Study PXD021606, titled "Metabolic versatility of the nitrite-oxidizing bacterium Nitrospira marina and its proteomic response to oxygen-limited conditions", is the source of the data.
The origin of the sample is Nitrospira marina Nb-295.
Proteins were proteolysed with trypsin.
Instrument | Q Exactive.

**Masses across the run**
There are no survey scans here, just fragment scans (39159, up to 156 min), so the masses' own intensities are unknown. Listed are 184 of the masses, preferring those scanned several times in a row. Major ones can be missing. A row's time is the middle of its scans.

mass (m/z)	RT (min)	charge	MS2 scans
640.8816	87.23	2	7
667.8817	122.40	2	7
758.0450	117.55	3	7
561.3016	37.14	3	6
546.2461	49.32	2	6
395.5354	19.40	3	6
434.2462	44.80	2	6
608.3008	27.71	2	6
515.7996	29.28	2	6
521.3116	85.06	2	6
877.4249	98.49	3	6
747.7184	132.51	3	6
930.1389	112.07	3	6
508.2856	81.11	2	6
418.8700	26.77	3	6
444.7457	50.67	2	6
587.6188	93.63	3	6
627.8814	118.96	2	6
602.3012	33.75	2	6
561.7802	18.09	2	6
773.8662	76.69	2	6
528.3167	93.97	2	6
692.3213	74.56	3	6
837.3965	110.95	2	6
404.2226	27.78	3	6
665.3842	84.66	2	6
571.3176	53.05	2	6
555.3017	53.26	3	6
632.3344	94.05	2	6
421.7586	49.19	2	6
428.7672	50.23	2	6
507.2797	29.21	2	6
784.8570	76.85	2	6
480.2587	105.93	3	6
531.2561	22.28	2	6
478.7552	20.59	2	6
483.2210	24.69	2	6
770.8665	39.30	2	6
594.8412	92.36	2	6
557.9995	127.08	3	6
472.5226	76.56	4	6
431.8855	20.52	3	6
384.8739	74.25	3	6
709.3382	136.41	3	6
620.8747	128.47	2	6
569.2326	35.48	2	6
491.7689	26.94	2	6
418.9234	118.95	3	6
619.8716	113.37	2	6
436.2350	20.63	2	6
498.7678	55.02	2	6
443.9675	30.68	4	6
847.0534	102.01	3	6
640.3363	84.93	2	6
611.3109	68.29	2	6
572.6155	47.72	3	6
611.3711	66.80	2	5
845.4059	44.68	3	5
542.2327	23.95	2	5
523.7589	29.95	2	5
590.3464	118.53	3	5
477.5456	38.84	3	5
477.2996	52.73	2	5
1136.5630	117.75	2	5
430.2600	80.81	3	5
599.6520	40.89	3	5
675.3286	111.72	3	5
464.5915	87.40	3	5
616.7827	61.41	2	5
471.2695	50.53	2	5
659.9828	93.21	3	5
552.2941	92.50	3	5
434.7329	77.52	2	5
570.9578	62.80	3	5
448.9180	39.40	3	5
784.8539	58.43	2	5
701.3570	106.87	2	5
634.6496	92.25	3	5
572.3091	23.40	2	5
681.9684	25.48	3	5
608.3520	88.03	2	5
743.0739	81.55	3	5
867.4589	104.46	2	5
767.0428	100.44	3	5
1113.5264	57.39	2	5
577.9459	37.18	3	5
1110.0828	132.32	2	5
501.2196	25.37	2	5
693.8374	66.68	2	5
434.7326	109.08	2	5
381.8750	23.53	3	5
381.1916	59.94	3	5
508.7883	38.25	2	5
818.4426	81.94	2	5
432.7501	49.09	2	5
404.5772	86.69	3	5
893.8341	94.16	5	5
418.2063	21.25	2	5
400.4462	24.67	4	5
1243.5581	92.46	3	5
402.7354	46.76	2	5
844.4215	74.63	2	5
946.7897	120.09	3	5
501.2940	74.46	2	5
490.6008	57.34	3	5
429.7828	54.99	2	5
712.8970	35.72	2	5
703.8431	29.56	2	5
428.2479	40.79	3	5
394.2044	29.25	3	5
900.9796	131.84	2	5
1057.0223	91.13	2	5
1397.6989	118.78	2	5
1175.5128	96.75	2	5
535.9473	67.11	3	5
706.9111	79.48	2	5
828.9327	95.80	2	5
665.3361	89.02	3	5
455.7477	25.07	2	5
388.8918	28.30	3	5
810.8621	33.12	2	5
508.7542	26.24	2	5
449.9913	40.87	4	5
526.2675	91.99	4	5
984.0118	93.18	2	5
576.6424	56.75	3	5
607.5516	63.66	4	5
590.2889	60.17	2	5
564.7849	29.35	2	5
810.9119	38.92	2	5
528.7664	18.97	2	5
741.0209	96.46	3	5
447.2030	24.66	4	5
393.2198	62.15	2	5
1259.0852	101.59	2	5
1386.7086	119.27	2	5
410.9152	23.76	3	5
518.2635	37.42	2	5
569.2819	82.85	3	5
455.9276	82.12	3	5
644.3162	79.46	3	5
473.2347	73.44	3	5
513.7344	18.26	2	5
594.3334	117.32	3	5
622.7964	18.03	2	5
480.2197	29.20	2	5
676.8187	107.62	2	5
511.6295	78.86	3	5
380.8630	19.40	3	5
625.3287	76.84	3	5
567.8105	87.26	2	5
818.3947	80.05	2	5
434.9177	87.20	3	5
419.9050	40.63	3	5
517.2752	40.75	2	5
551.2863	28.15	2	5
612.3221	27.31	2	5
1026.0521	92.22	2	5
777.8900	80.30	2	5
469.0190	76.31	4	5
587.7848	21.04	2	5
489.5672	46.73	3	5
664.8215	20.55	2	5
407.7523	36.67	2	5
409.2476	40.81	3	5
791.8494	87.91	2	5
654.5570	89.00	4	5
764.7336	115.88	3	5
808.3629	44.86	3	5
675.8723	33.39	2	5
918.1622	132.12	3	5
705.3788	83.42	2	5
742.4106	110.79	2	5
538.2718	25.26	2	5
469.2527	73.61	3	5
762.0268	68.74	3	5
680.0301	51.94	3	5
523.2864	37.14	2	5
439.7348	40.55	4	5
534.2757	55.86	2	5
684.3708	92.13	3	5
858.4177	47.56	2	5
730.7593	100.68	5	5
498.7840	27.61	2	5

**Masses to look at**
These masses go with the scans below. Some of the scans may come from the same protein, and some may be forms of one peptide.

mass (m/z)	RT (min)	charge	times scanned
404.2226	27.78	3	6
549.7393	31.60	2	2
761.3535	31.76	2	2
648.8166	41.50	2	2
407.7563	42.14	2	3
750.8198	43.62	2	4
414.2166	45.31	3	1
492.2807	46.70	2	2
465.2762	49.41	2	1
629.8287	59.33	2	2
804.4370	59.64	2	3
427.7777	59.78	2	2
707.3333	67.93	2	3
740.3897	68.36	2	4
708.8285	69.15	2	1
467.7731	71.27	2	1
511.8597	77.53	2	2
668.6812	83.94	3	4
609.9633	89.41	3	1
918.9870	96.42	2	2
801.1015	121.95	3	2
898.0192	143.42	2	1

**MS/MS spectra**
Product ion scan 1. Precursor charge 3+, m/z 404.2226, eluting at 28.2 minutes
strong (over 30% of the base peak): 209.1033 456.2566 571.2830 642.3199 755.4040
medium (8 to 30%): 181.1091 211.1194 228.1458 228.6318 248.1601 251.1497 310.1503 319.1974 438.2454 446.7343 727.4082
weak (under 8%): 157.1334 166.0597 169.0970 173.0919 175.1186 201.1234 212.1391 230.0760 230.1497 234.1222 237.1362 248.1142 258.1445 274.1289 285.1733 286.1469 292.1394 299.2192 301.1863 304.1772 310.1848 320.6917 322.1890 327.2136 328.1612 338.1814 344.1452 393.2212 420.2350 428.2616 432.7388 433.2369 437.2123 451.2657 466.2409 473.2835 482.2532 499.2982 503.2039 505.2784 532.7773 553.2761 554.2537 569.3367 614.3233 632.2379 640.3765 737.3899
Fragment ions:
- b5, 571.2830
- b7, 755.4040
- b6, 642.3199
- int(HA), 209.1033
- b4, 456.2566
- y3, 319.1974
- b4++, 228.6318
- a7, 727.4082
- b2-NH3, 211.1194
- y2, 248.1601
- b2, 228.1458
- b4-H2O, 438.2454
- b8++, 446.7343
- int(HA-CO), 181.1091
- int(HAT), 310.1503
- int(LH), 251.1497
- int(ALH), 322.1890
- b9++, 482.2532
- y5, 569.3367
- b3, 327.2136
- a3, 299.2192
- a4, 428.2616
- y6++, 320.6917
- a6, 614.3233
- int(AT), 173.0919
- y5++, 285.1733
- y2-H2O, 230.1497
- int(HAT-H2O), 292.1394
- y6, 640.3765
- b3-NH3, 310.1848
- b7-H2O, 737.3899
- y3-H2O, 301.1863
- b5++, 286.1469
- b5-H2O, 553.2761
- b5-NH3, 554.2537
- b10++, 532.7773
- int(VED), 344.1452
- int(ALHA), 393.2212
- int(DALH), 437.2123
Ranking:
1. ARVEDALHATK: 99%
Protein: Chaperonin GroEL (groEL, A0A0K2G9S5, Nitrospira moscoviensis)

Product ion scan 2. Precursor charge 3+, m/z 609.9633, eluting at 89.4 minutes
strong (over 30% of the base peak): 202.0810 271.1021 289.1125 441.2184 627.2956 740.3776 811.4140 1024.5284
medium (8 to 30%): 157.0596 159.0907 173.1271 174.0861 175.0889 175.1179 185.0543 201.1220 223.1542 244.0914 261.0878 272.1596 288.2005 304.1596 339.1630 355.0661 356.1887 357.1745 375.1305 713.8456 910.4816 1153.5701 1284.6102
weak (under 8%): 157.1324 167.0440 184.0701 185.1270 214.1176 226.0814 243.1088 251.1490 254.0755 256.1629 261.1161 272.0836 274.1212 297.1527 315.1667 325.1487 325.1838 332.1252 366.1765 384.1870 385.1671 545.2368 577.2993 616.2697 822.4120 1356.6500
Fragment ions:
- y6, 811.4140
- b2, 202.0810
- y4, 627.2956
- y5, 740.3776
- b3-H2O, 271.1021
- y8, 1024.5284
- y3, 441.2184
- b3, 289.1125
- y9, 1153.5701
- y7, 910.4816
- y1, 175.1179
- b2-NH3, 185.0543
- int(SL), 201.1220
- int(SL-CO), 173.1271
- int(EN), 244.0914
- int(SLA), 272.1596
- y2, 304.1596
- y10, 1284.6102
- int(ME), 261.0878
- imm. W, 159.0907
- int(MEN), 375.1305
- a2, 174.0861
- y12++, 713.8456
- int(LA), 185.1270
- b3-NH3, 272.0836
- int(LAA), 256.1629
- b4-H2O, 384.1870
- b4-NH3, 385.1671
- int(EN-H2O), 226.0814
- int(AME), 332.1252
- int(AAM), 274.1212
- int(LA-CO), 157.1324
- int(NSL-H2O), 297.1527
- int(NV), 214.1176
- a3, 261.1161
- b2-H2O, 184.0701
- int(NSL), 315.1667
Ranking:
1. SNSLAAMENVALWHER: 99%
Protein: Adenylosuccinate lyase (purB, A0A0K2G9V1, Nitrospira moscoviensis)

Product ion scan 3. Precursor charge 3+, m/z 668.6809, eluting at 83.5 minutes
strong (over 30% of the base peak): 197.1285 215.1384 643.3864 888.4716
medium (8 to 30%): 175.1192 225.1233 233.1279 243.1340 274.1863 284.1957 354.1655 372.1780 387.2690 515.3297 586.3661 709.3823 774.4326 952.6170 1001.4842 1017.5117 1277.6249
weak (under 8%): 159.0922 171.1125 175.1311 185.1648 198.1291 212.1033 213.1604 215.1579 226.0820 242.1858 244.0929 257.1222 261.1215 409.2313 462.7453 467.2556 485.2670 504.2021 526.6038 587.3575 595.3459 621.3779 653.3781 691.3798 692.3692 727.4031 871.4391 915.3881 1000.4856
Fragment ions:
- y6, 643.3864
- a2, 215.1384
- y8, 888.4716
- b6-H2O, 709.3823
- y9, 1017.5117
- y1, 175.1192
- y11, 1277.6249
- y7, 774.4326
- b2-H2O, 225.1233
- b3-H2O, 354.1655
- y3, 387.2690
- y5, 586.3661
- y4, 515.3297
- b2, 243.1340
- int(PY-CO), 233.1279
- b3, 372.1780
- y2, 274.1863
- b4-H2O, 467.2556
- int(LV-CO), 185.1648
- b4, 485.2670
- int(LK), 242.1858
- b5-H2O, 595.3459
- y9-NH3, 1000.4856
- int(EN), 244.0929
- y8-NH3, 871.4391
- int(GAQ), 257.1222
- b6, 727.4031
- int(PY), 261.1215
- int(NP), 212.1033
- int(LV), 213.1604
- int(EN-H2O), 226.0820
Ranking:
1. E(me)VELKNPYENMGAQLVR: 85%
2. something unlisted: 15%
Protein: Chaperonin GroEL (groEL, A0A0K2G9S5, Nitrospira moscoviensis)

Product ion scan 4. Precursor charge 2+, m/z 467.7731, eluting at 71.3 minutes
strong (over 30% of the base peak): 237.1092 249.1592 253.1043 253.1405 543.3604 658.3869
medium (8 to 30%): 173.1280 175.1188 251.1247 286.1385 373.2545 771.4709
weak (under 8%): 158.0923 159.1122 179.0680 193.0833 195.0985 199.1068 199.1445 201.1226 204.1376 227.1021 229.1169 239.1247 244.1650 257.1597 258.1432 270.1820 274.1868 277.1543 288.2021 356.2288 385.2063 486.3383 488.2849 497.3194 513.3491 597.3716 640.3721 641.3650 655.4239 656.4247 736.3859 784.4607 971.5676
Fragment ions:
- y6, 658.3869
- a2, 249.1592
- y5, 543.3604
- y7, 771.4709
- int(LDG), 286.1385
- y1, 175.1188
- y3, 373.2545
- y2-NH3, 257.1597
- b2, 277.1543
- y2, 274.1868
- int(DGIV), 385.2063
- y3-NH3, 356.2288
- int(LD-CO), 201.1226
- y4, 486.3383
- y6-H2O, 640.3721
- int(GIV), 270.1820
- y1-NH3, 158.0923
- y6-NH3, 641.3650
- int(VV), 199.1445
- int(LD), 229.1169
Ranking:
1. YLDGIVVR: 99%
Protein: Ornithine carbamoyltransferase (argF, A0A0K2G776, Nitrospira moscoviensis)

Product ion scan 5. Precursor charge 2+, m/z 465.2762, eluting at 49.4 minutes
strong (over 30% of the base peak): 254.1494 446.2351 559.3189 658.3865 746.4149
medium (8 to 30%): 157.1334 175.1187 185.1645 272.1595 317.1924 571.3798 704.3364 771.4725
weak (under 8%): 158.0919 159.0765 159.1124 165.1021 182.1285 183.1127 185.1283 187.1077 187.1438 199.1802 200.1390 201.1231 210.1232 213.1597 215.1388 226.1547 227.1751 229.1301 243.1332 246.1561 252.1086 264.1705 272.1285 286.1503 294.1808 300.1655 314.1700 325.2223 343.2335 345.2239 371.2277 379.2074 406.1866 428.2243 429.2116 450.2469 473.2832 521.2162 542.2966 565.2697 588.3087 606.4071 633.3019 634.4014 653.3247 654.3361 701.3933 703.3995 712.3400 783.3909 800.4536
Fragment ions:
- y5, 559.3189
- b3-H2O, 254.1494
- y6, 658.3865
- y4, 446.2351
- y1, 175.1187
- int(LV-CO), 185.1645
- y3, 317.1924
- b3, 272.1595
- y7, 771.4725
- int(LV), 213.1597
- y1-NH3, 158.0919
- b2, 159.0765
- y3-NH3, 300.1655
- int(IE), 243.1332
- y2-NH3, 229.1301
- a4, 343.2335
- b4, 371.2277
- y2, 246.1561
- int(IEA), 314.1700
- y5-NH3, 542.2966
- y4-H2O, 428.2243
- int(TL-CO), 187.1438
- int(TL), 215.1388
- y4-NH3, 429.2116
Ranking:
1. GTLVIEAAR: 99%
Protein: NADH-quinone oxidoreductase (nuoG, D8PAX3, Nitrospira defluvii)

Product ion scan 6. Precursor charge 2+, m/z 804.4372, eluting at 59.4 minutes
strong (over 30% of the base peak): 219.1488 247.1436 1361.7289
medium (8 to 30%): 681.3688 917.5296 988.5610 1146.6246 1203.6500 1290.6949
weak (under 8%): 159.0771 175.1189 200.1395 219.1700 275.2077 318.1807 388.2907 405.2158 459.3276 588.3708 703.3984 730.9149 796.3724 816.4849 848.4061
Fragment ions: -
Ranking: unassigned

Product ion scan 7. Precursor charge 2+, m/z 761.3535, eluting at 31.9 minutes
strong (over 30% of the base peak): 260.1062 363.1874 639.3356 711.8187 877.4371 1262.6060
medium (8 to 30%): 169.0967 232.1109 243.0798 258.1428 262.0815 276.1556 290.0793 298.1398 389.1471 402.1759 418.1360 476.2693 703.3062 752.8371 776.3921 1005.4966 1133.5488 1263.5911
Fragment ions:
- y3, 363.1874
- b2, 260.1062
- y10, 1262.6060
- y11++, 711.8187
- y7, 877.4371
- y5, 639.3356
- y9, 1133.5488
- y6, 776.3921
- y8, 1005.4966
- precursor-NH3++, 752.8371
- y4, 476.2693
- int(C(cam)E), 290.0793
- y11-NH3++, 703.3062
- int(C(cam)EQ), 418.1360
- y2-H2O, 258.1428
- a2, 232.1109
- int(THY), 402.1759
- y2, 276.1556
- b3, 389.1471
Ranking:
1. VC(cam)EQQTHYLSEK: 99%
Protein: Thiol peroxidase, Tpx-type (NSPZN2_10100, A0ABM8QBQ5, Nitrospira defluvii)

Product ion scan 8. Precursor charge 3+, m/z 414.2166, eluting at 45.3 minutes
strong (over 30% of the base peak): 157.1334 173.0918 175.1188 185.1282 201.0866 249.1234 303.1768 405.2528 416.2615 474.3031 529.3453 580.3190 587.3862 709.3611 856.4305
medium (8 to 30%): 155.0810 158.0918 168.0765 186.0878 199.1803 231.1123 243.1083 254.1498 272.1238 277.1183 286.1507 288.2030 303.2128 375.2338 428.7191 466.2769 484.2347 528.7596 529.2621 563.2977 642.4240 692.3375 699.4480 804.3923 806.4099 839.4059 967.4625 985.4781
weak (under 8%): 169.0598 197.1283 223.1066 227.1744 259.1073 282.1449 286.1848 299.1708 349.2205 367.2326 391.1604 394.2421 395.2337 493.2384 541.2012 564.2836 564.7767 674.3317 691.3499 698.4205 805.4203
Fragment ions:
- y6, 856.4305
- y1, 175.1188
- y5, 709.3611
- a2, 157.1334
- y4, 580.3190
- int(AE-CO), 173.0918
- int(AE), 201.0866
- b2, 185.1282
- int(EF-CO), 249.1234
- y7, 985.4781
- y3, 466.2769
- y6++, 428.7191
- y7-H2O++, 484.2347
- y4-NH3, 563.2977
- int(AAE), 272.1238
- y6-NH3, 839.4059
- y2, 303.2128
- int(EF), 277.1183
- y5-NH3, 692.3375
- y1-NH3, 158.0918
- y8++ isotope, 529.2621
- y7-H2O, 967.4625
- y8++, 528.7596
- int(EF-H2O), 259.1073
- y5-H2O, 691.3499
- int(FEN), 391.1604
- y2-NH3, 286.1848
- y7++, 493.2384
Ranking:
1. LAAEFENYKR: 99%
Protein: Protein GrpE (grpE, A0A0K2GD65, Nitrospira moscoviensis)

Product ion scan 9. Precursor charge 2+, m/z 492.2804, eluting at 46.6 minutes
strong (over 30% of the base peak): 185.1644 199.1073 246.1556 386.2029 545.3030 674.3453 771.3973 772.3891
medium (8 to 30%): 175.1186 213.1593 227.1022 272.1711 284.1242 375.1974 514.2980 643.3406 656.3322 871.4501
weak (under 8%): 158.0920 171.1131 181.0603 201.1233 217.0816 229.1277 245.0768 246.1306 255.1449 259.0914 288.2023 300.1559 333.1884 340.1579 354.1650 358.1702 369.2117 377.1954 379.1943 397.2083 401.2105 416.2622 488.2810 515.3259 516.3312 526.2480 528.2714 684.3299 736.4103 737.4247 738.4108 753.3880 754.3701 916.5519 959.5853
Fragment ions:
- y5, 545.3030
- y7, 771.3973
- a2, 185.1644
- y6, 674.3453
- int(PE-CO), 199.1073
- y7++, 386.2029
- y2, 246.1556
- int(PE), 227.1022
- b2, 213.1593
- y3, 375.1974
- int(PEG), 284.1242
- y6-H2O, 656.3322
- y7-NH3, 754.3701
- y4, 488.2810
- int(PEGIE), 526.2480
- int(PEGI), 397.2083
- int(EGI), 300.1559
- y2-NH3, 229.1277
- y7-H2O++, 377.1954
- y7-H2O, 753.3880
- y3-NH3, 358.1702
- int(GI), 171.1131
- y5-NH3, 528.2714
Ranking:
1. LVPEGIEGR(me): 60%
2. LVPEGIE(me)GR: 10%
3. something unlisted: 30%
The site of the modification is ambiguous.
Protein: Inosine-5'-monophosphate dehydrogenase (guaB, A0A0K2G9X3, Nitrospira moscoviensis), if the peptide is right

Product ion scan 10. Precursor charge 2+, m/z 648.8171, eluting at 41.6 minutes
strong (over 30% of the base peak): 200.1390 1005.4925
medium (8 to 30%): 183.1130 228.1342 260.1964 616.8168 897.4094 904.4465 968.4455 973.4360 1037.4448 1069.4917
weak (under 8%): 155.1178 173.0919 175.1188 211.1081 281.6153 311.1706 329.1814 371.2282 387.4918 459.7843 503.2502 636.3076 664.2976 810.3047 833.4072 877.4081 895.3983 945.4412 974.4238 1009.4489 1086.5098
Fragment ions:
- a2, 200.1390
- y10-CH4SO, 1005.4925
- b2, 228.1342
- precursor-CH4SO++, 616.8168
- y10, 1069.4917
- y2, 260.1964
- y9-CH4SO, 904.4465
- b10-CH4SO, 973.4360
- y9, 968.4455
- y8, 897.4094
- y8-CH4SO, 833.4072
- b3-H2O, 311.1706
- b3, 329.1814
- b11-CH4SO, 1086.5098
- b2-NH3, 211.1081
- int(TA), 173.0919
Ranking:
1. NITAGANPM(ox)EIK plus a sodium ion in place of a proton (+21.982 Da), site not determined: 40%
2. something unlisted: 60%
Protein: Chaperonin GroEL (groEL, A0A0K2G9S5, Nitrospira moscoviensis), if the peptide is right

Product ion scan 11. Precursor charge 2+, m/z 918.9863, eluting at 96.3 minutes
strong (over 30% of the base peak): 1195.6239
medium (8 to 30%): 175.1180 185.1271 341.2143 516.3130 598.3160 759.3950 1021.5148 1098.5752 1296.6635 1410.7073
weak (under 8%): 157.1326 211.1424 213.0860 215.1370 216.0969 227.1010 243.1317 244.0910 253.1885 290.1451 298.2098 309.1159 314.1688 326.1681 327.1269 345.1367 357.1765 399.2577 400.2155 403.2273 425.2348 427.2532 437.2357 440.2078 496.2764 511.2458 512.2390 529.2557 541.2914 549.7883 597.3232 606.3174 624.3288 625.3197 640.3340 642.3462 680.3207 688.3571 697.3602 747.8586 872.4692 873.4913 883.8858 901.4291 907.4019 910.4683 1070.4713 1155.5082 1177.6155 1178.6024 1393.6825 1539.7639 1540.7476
Fragment ions: -
Ranking: none found

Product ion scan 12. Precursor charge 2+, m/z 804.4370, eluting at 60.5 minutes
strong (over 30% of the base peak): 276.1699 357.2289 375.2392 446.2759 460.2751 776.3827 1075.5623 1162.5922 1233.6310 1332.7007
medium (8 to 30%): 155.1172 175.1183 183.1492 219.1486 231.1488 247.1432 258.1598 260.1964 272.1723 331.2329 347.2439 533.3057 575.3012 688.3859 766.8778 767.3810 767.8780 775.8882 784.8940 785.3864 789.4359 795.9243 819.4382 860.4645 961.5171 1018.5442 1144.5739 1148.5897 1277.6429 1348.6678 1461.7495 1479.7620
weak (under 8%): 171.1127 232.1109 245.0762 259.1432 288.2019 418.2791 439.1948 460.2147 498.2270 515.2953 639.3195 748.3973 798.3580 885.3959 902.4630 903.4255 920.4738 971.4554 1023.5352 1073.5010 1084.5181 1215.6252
Fragment ions: -
Ranking: unidentified

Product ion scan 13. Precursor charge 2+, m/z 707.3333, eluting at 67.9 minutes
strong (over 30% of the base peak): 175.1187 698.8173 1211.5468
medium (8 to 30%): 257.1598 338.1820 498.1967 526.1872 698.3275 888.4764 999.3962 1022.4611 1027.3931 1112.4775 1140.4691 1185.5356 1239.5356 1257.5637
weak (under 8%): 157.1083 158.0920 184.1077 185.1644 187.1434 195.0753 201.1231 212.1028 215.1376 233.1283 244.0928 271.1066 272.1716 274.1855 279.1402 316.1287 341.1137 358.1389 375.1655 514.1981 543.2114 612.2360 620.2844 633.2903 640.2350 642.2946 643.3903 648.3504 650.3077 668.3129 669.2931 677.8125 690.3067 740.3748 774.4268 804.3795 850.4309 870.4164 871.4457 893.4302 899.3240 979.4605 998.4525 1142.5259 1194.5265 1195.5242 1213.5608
Against scan 3, this peptide measures about 590.37 Da lighter. Recurring here: that scan's y1, y2, y6, y7 and y8.
Fragment ions:
- y1, 175.1187
- precursor-NH3++, 698.8173
- a11, 1211.5468
- b11, 1239.5356
- precursor-H2O++, 698.3275
- b4, 526.1872
- b10, 1140.4691
- b9, 1027.3931
- y9-NH3, 1022.4611
- a10, 1112.4775
- y8, 888.4764
- y10-NH3, 1185.5356
- y2-NH3, 257.1598
- a4, 498.1967
- a9, 999.3962
- y11++, 650.3077
- y1-NH3, 158.0920
- b2, 212.1028
- b3, 375.1655
- b3-NH3, 358.1389
- b8, 899.3240
- y8-NH3, 871.4457
- a2, 184.1077
- y7, 774.4268
- a5, 612.2360
- y6, 643.3903
- b5, 640.2350
- y2, 274.1855
- y1-H2O, 157.1083
- b2-NH3, 195.0753
Ranking:
1. NPYENMGAQLVR plus a sodium ion in place of a proton (+21.982 Da), site not determined: 90%
Protein: Chaperonin GroEL (groEL, A0A0K2G9S5, Nitrospira moscoviensis)

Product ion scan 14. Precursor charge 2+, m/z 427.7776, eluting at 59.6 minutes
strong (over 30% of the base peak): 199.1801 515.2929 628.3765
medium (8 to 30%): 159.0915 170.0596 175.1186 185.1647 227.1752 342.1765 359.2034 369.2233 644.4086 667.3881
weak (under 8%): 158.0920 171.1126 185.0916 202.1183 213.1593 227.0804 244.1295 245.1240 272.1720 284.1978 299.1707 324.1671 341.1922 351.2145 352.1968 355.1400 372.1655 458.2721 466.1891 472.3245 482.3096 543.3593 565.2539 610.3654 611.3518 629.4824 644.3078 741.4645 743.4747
Fragment ions:
- y6, 628.3765
- a2, 199.1801
- y5, 515.2929
- y3-NH3, 342.1765
- b2, 227.1752
- y3, 359.2034
- y1, 175.1186
- y7, 741.4645
- y4, 458.2721
- y6-H2O, 610.3654
- int(IG), 171.1126
- y6-NH3, 611.3518
- int(IIG), 284.1978
- int(PS), 185.0916
- y1-NH3, 158.0920
- y2-NH3, 245.1240
- y3-H2O, 341.1922
Ranking:
1. IIIGVPSR: 99%
Protein: Cell shape-determining protein MreB (mreB, A0A0K2G8L5, Nitrospira moscoviensis)

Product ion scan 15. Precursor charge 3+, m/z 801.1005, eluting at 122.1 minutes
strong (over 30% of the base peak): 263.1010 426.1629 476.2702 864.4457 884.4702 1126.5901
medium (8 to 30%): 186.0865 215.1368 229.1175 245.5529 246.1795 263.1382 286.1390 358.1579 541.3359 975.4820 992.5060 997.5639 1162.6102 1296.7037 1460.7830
Fragment ions:
- y8, 864.4457
- b8, 884.4702
- b10, 1126.5901
- y4, 476.2702
- y11, 1162.6102
- y9-NH3, 975.4820
- y9, 992.5060
- b12, 1296.7037
- b3, 358.1579
- b2, 229.1175
- y2, 246.1795
- int(QG), 186.0865
Ranking:
1. LDEVKDALLEIGIQGMTVTEVK: 99%
Protein: Nitrogen regulator GlnK (glnK, A0ABM8R7Y7, Nitrospira defluvii)

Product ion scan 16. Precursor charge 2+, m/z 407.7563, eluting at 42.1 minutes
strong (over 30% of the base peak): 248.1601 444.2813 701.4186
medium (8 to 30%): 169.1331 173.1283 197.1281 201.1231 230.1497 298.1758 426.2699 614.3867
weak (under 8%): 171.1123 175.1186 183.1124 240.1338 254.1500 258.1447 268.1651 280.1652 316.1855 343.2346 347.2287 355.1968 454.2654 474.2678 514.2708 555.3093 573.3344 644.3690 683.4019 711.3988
Fragment ions:
- y4, 444.2813
- y7, 701.4186
- y2, 248.1601
- y6, 614.3867
- a2, 173.1283
- int(PVT), 298.1758
- int(PV), 197.1281
- b2, 201.1231
- int(PV-CO), 169.1331
- y4-H2O, 426.2699
- a3, 230.1497
- b3-H2O, 240.1338
- int(SGIP), 355.1968
- b3, 258.1447
- int(GI), 171.1123
- int(PVT-H2O), 280.1652
- y7-H2O, 683.4019
- y3, 347.2287
- int(GIP), 268.1651
- b2-H2O, 183.1124
Ranking:
1. ISGIPVTK: 99%
Protein: Inosine-5'-monophosphate dehydrogenase (guaB, A0A0K2G9X3, Nitrospira moscoviensis)

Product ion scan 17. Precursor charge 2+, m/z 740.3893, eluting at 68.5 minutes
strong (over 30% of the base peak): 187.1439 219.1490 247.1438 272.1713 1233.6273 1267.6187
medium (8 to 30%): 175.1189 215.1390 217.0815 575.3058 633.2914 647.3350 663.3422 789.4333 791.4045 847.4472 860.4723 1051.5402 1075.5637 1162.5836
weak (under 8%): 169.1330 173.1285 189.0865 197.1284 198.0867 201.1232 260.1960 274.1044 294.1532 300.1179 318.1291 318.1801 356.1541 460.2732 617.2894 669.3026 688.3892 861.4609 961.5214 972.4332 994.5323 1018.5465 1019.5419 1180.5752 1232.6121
Fragment ions: -
Ranking: no reliable match

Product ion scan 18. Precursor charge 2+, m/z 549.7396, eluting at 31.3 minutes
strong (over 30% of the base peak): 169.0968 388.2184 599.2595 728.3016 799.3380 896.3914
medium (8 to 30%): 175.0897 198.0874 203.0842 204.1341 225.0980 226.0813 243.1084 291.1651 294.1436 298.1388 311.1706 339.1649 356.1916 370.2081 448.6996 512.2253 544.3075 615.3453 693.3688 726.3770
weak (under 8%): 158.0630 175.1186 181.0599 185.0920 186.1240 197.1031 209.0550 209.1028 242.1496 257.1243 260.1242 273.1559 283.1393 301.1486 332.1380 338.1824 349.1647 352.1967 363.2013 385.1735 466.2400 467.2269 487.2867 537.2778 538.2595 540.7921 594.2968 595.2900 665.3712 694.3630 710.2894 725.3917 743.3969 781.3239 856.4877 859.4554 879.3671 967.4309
Fragment ions:
- y6, 799.3380
- y5, 728.3016
- y7, 896.3914
- y4, 599.2595
- int(AP), 169.0968
- y7++, 448.6996
- a2, 175.0897
- int(PAE), 298.1388
- b2, 203.0842
- y3, 512.2253
- y1, 175.1186
- y2-NH3, 332.1380
- y8, 967.4309
- y5-H2O, 710.2894
- y2, 349.1647
- y7-NH3, 879.3671
- y6-H2O, 781.3239
- int(PAES), 385.1735
Ranking:
1. MAPAESYC(pam)R: 90%
Protein: Ferredoxin oxidoreductase (NSPZN2_10340, A0ABM8QFF9, Nitrospira defluvii)

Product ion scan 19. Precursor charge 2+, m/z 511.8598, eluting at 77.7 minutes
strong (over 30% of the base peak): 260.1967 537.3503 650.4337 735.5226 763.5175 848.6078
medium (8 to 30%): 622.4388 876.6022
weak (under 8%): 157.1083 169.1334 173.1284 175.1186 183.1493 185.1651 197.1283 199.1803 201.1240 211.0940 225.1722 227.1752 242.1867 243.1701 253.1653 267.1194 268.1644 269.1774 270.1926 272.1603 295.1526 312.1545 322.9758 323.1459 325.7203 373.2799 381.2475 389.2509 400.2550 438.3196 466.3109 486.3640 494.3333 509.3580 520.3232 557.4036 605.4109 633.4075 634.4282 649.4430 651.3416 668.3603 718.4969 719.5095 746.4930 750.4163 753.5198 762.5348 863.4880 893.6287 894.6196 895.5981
Fragment ions:
- b6, 650.4337
- b7, 763.5175
- b5, 537.3503
- a7, 735.5226
- y2, 260.1967
- a8, 848.6078
- b8, 876.6022
- a6, 622.4388
- y3, 373.2799
- b4, 466.3109
- a5, 509.3580
- int(IPVA), 381.2475
- b6-NH3, 633.4075
- int(LL-CO), 199.1803
- y2-H2O, 242.1867
- b2, 270.1926
- a4, 438.3196
- int(PV-CO), 169.1334
- int(PVA), 268.1644
- int(LL), 227.1752
- y7, 753.5198
- b5-NH3, 520.3232
- b7-NH3, 746.4930
- b6++, 325.7203
- b5++, 269.1774
- b2-NH3, 253.1653
- int(PVALL), 494.3333
- int(PV), 197.1283
- y2-NH3, 243.1701
- y5, 557.4036
- y4, 486.3640
Ranking:
1. RIPVALLIK: 99%
Protein: Sulfopyruvate decarboxylase, alpha subunit (comD, D8PB91, Nitrospira defluvii)

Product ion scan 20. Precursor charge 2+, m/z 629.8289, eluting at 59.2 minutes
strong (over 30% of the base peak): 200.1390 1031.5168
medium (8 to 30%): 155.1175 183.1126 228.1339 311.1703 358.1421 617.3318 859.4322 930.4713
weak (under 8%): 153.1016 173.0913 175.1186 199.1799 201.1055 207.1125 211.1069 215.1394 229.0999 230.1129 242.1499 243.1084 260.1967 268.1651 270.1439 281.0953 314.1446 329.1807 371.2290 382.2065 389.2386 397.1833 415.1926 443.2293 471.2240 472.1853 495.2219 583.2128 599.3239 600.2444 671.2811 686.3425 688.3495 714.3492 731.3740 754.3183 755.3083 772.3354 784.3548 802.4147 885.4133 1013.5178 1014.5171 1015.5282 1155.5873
Fragment ions:
- a2, 200.1390
- y10, 1031.5168
- b2, 228.1339
- y5, 617.3318
- y8, 859.4322
- y9, 930.4713
- int(PME), 358.1421
- b3-H2O, 311.1703
- b3, 329.1807
- y6, 731.3740
- int(PMEI), 471.2240
- y2, 260.1967
- b2-NH3, 211.1069
- int(TA), 173.0913
- y3-H2O, 371.2290
- int(PM), 229.0999
- y3, 389.2386
- b4-H2O, 382.2065
- y7, 802.4147
- int(NPME), 472.1853
- int(TAG), 230.1129
- y5-H2O, 599.3239
- int(GAN), 243.1084
- int(AGAN), 314.1446
- y6-NH3, 714.3492
- int(PM-CO), 201.1055
- int(IT), 215.1394
Ranking:
1. NITAGANPMEIK: 99%
Protein: Chaperonin GroEL (groEL, A0A0K2G9S5, Nitrospira moscoviensis)

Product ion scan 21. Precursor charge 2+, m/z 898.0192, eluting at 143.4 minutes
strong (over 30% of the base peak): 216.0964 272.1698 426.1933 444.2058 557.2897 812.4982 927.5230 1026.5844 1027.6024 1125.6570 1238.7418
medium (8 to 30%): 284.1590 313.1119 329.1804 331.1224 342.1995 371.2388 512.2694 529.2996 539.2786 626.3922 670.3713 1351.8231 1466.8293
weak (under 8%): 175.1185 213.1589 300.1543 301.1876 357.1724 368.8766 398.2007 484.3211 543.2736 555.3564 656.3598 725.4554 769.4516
Fragment ions: -
Ranking: unidentified

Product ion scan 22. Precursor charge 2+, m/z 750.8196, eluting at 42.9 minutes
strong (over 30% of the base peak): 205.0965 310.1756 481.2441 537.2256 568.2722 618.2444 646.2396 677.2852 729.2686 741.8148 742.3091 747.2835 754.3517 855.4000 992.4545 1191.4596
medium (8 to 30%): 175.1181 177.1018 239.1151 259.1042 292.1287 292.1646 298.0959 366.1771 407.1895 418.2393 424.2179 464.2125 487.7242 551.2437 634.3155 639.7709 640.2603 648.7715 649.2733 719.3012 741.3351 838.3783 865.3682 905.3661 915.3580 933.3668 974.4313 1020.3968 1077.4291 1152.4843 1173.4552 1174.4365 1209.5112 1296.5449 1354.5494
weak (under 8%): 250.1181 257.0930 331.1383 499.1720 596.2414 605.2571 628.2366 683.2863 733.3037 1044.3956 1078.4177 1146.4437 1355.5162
Fragment ions:
- y2, 310.1756
- y7, 855.4000
- y5, 568.2722
- b11, 1191.4596
- y8, 992.4545
- y6, 754.3517
- precursor-NH3++, 742.3091
- b6, 646.2396
- b2, 205.0965
- y4, 481.2441
- a6, 618.2444
- precursor-H2O++, 741.8148
- b7, 747.2835
- y12++, 677.2852
- b7-H2O, 729.2686
- y11++ isotope, 649.2733
- y11++, 648.7715
- y3, 424.2179
- b10, 1077.4291
- b8, 933.3668
- a2, 177.1018
- y10, 1209.5112
- b9, 1020.3968
- y5-NH3, 551.2437
- b11-H2O, 1173.4552
- b11-NH3, 1174.4365
- b8-H2O, 915.3580
- y3-NH3, 407.1895
- y9, 1152.4843
- y2-H2O, 292.1646
- y11, 1296.5449
- b3, 292.1287
- a8, 905.3661
- y11-H2O++, 639.7709
- y7-NH3, 838.3783
- y4-NH3, 464.2125
- int(C(cam)H), 298.0959
- y11-NH3++, 640.2603
- int(SGN), 259.1042
- y8-H2O++, 487.7242
- int(HT), 239.1151
- b4-H2O, 331.1383
- b6-H2O, 628.2366
- y10++, 605.2571
- b11++, 596.2414
Ranking:
1. FGSGC(cam)HTWSGNYK: 75%
2. something unlisted: 25%

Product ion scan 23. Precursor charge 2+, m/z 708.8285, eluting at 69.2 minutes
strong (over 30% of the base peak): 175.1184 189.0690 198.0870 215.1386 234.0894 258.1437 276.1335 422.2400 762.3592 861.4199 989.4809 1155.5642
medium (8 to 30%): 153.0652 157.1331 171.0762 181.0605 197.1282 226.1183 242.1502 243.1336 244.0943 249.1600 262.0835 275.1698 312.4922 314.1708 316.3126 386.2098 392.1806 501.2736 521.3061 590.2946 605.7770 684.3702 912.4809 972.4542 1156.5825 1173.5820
Fragment ions:
- y3, 422.2400
- a2, 234.0894
- y2-NH3, 258.1437
- y9, 1155.5642
- y5, 684.3702
- y4, 521.3061
- b2, 262.0835
- y2, 275.1698
- y7, 912.4809
- int(DLY), 392.1806
Ranking:
1. C(cam)TNEDLYVFQK: 99%
Protein: NADH-quinone oxidoreductase (nuoG, D8PAX3, Nitrospira defluvii)

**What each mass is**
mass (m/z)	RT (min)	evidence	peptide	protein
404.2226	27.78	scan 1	ARVEDALHATK	groEL
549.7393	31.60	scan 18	MAPAESYC(pam)R	Ferredoxin oxidoreductase (A0ABM8QFF9)
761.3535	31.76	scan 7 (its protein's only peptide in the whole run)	VC(cam)EQQTHYLSEK	Thiol peroxidase, Tpx-type (A0ABM8QBQ5) (rests on one peptide)
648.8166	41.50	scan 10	NITAGANPM(ox)EIK + a sodium ion in place of a proton (+21.982 Da) (site open) (only a guess)	groEL, if the peptide is right
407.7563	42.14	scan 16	ISGIPVTK	guaB
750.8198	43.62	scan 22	FGSGC(cam)HTWSGNYK (uncertain)	-
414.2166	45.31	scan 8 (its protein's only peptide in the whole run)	LAAEFENYKR	grpE (rests on one peptide)
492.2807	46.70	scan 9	LVPEGIEGR(me) (uncertain)	guaB, if the peptide is right
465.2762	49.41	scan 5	GTLVIEAAR	nuoG
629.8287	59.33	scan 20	NITAGANPMEIK	groEL
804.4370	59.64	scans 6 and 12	unassigned	-
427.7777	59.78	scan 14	IIIGVPSR	mreB
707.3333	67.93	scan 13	NPYENMGAQLVR with a sodium ion in place of a proton (+21.982 Da); the site is not settled	groEL
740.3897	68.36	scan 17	unassigned	-
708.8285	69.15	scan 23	C(cam)TNEDLYVFQK	nuoG
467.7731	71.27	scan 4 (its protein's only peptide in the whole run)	YLDGIVVR	argF (rests on one peptide)
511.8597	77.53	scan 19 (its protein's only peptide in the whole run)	RIPVALLIK	comD (rests on one peptide)
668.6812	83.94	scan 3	E(me)VELKNPYENMGAQLVR	groEL
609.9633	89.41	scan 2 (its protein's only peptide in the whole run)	SNSLAAMENVALWHER	purB (rests on one peptide)
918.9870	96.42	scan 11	unassigned	-
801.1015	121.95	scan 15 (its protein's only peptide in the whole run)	LDEVKDALLEIGIQGMTVTEVK	glnK (rests on one peptide)
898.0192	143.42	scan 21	unassigned	-

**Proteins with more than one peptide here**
- Scans 1, 3, 13 and 20: 4 peptides of Chaperonin GroEL (groEL, A0A0K2G9S5, Nitrospira moscoviensis). These scans cover residues 58-74, 105-116 and 393-403 of its 545 residues. Scan 10 may belong here too.
- Scans 5 and 23: 2 peptides of NADH-quinone oxidoreductase (nuoG, D8PAX3, Nitrospira defluvii). These scans cover residues 23-31 and 327-337 of its 889 residues.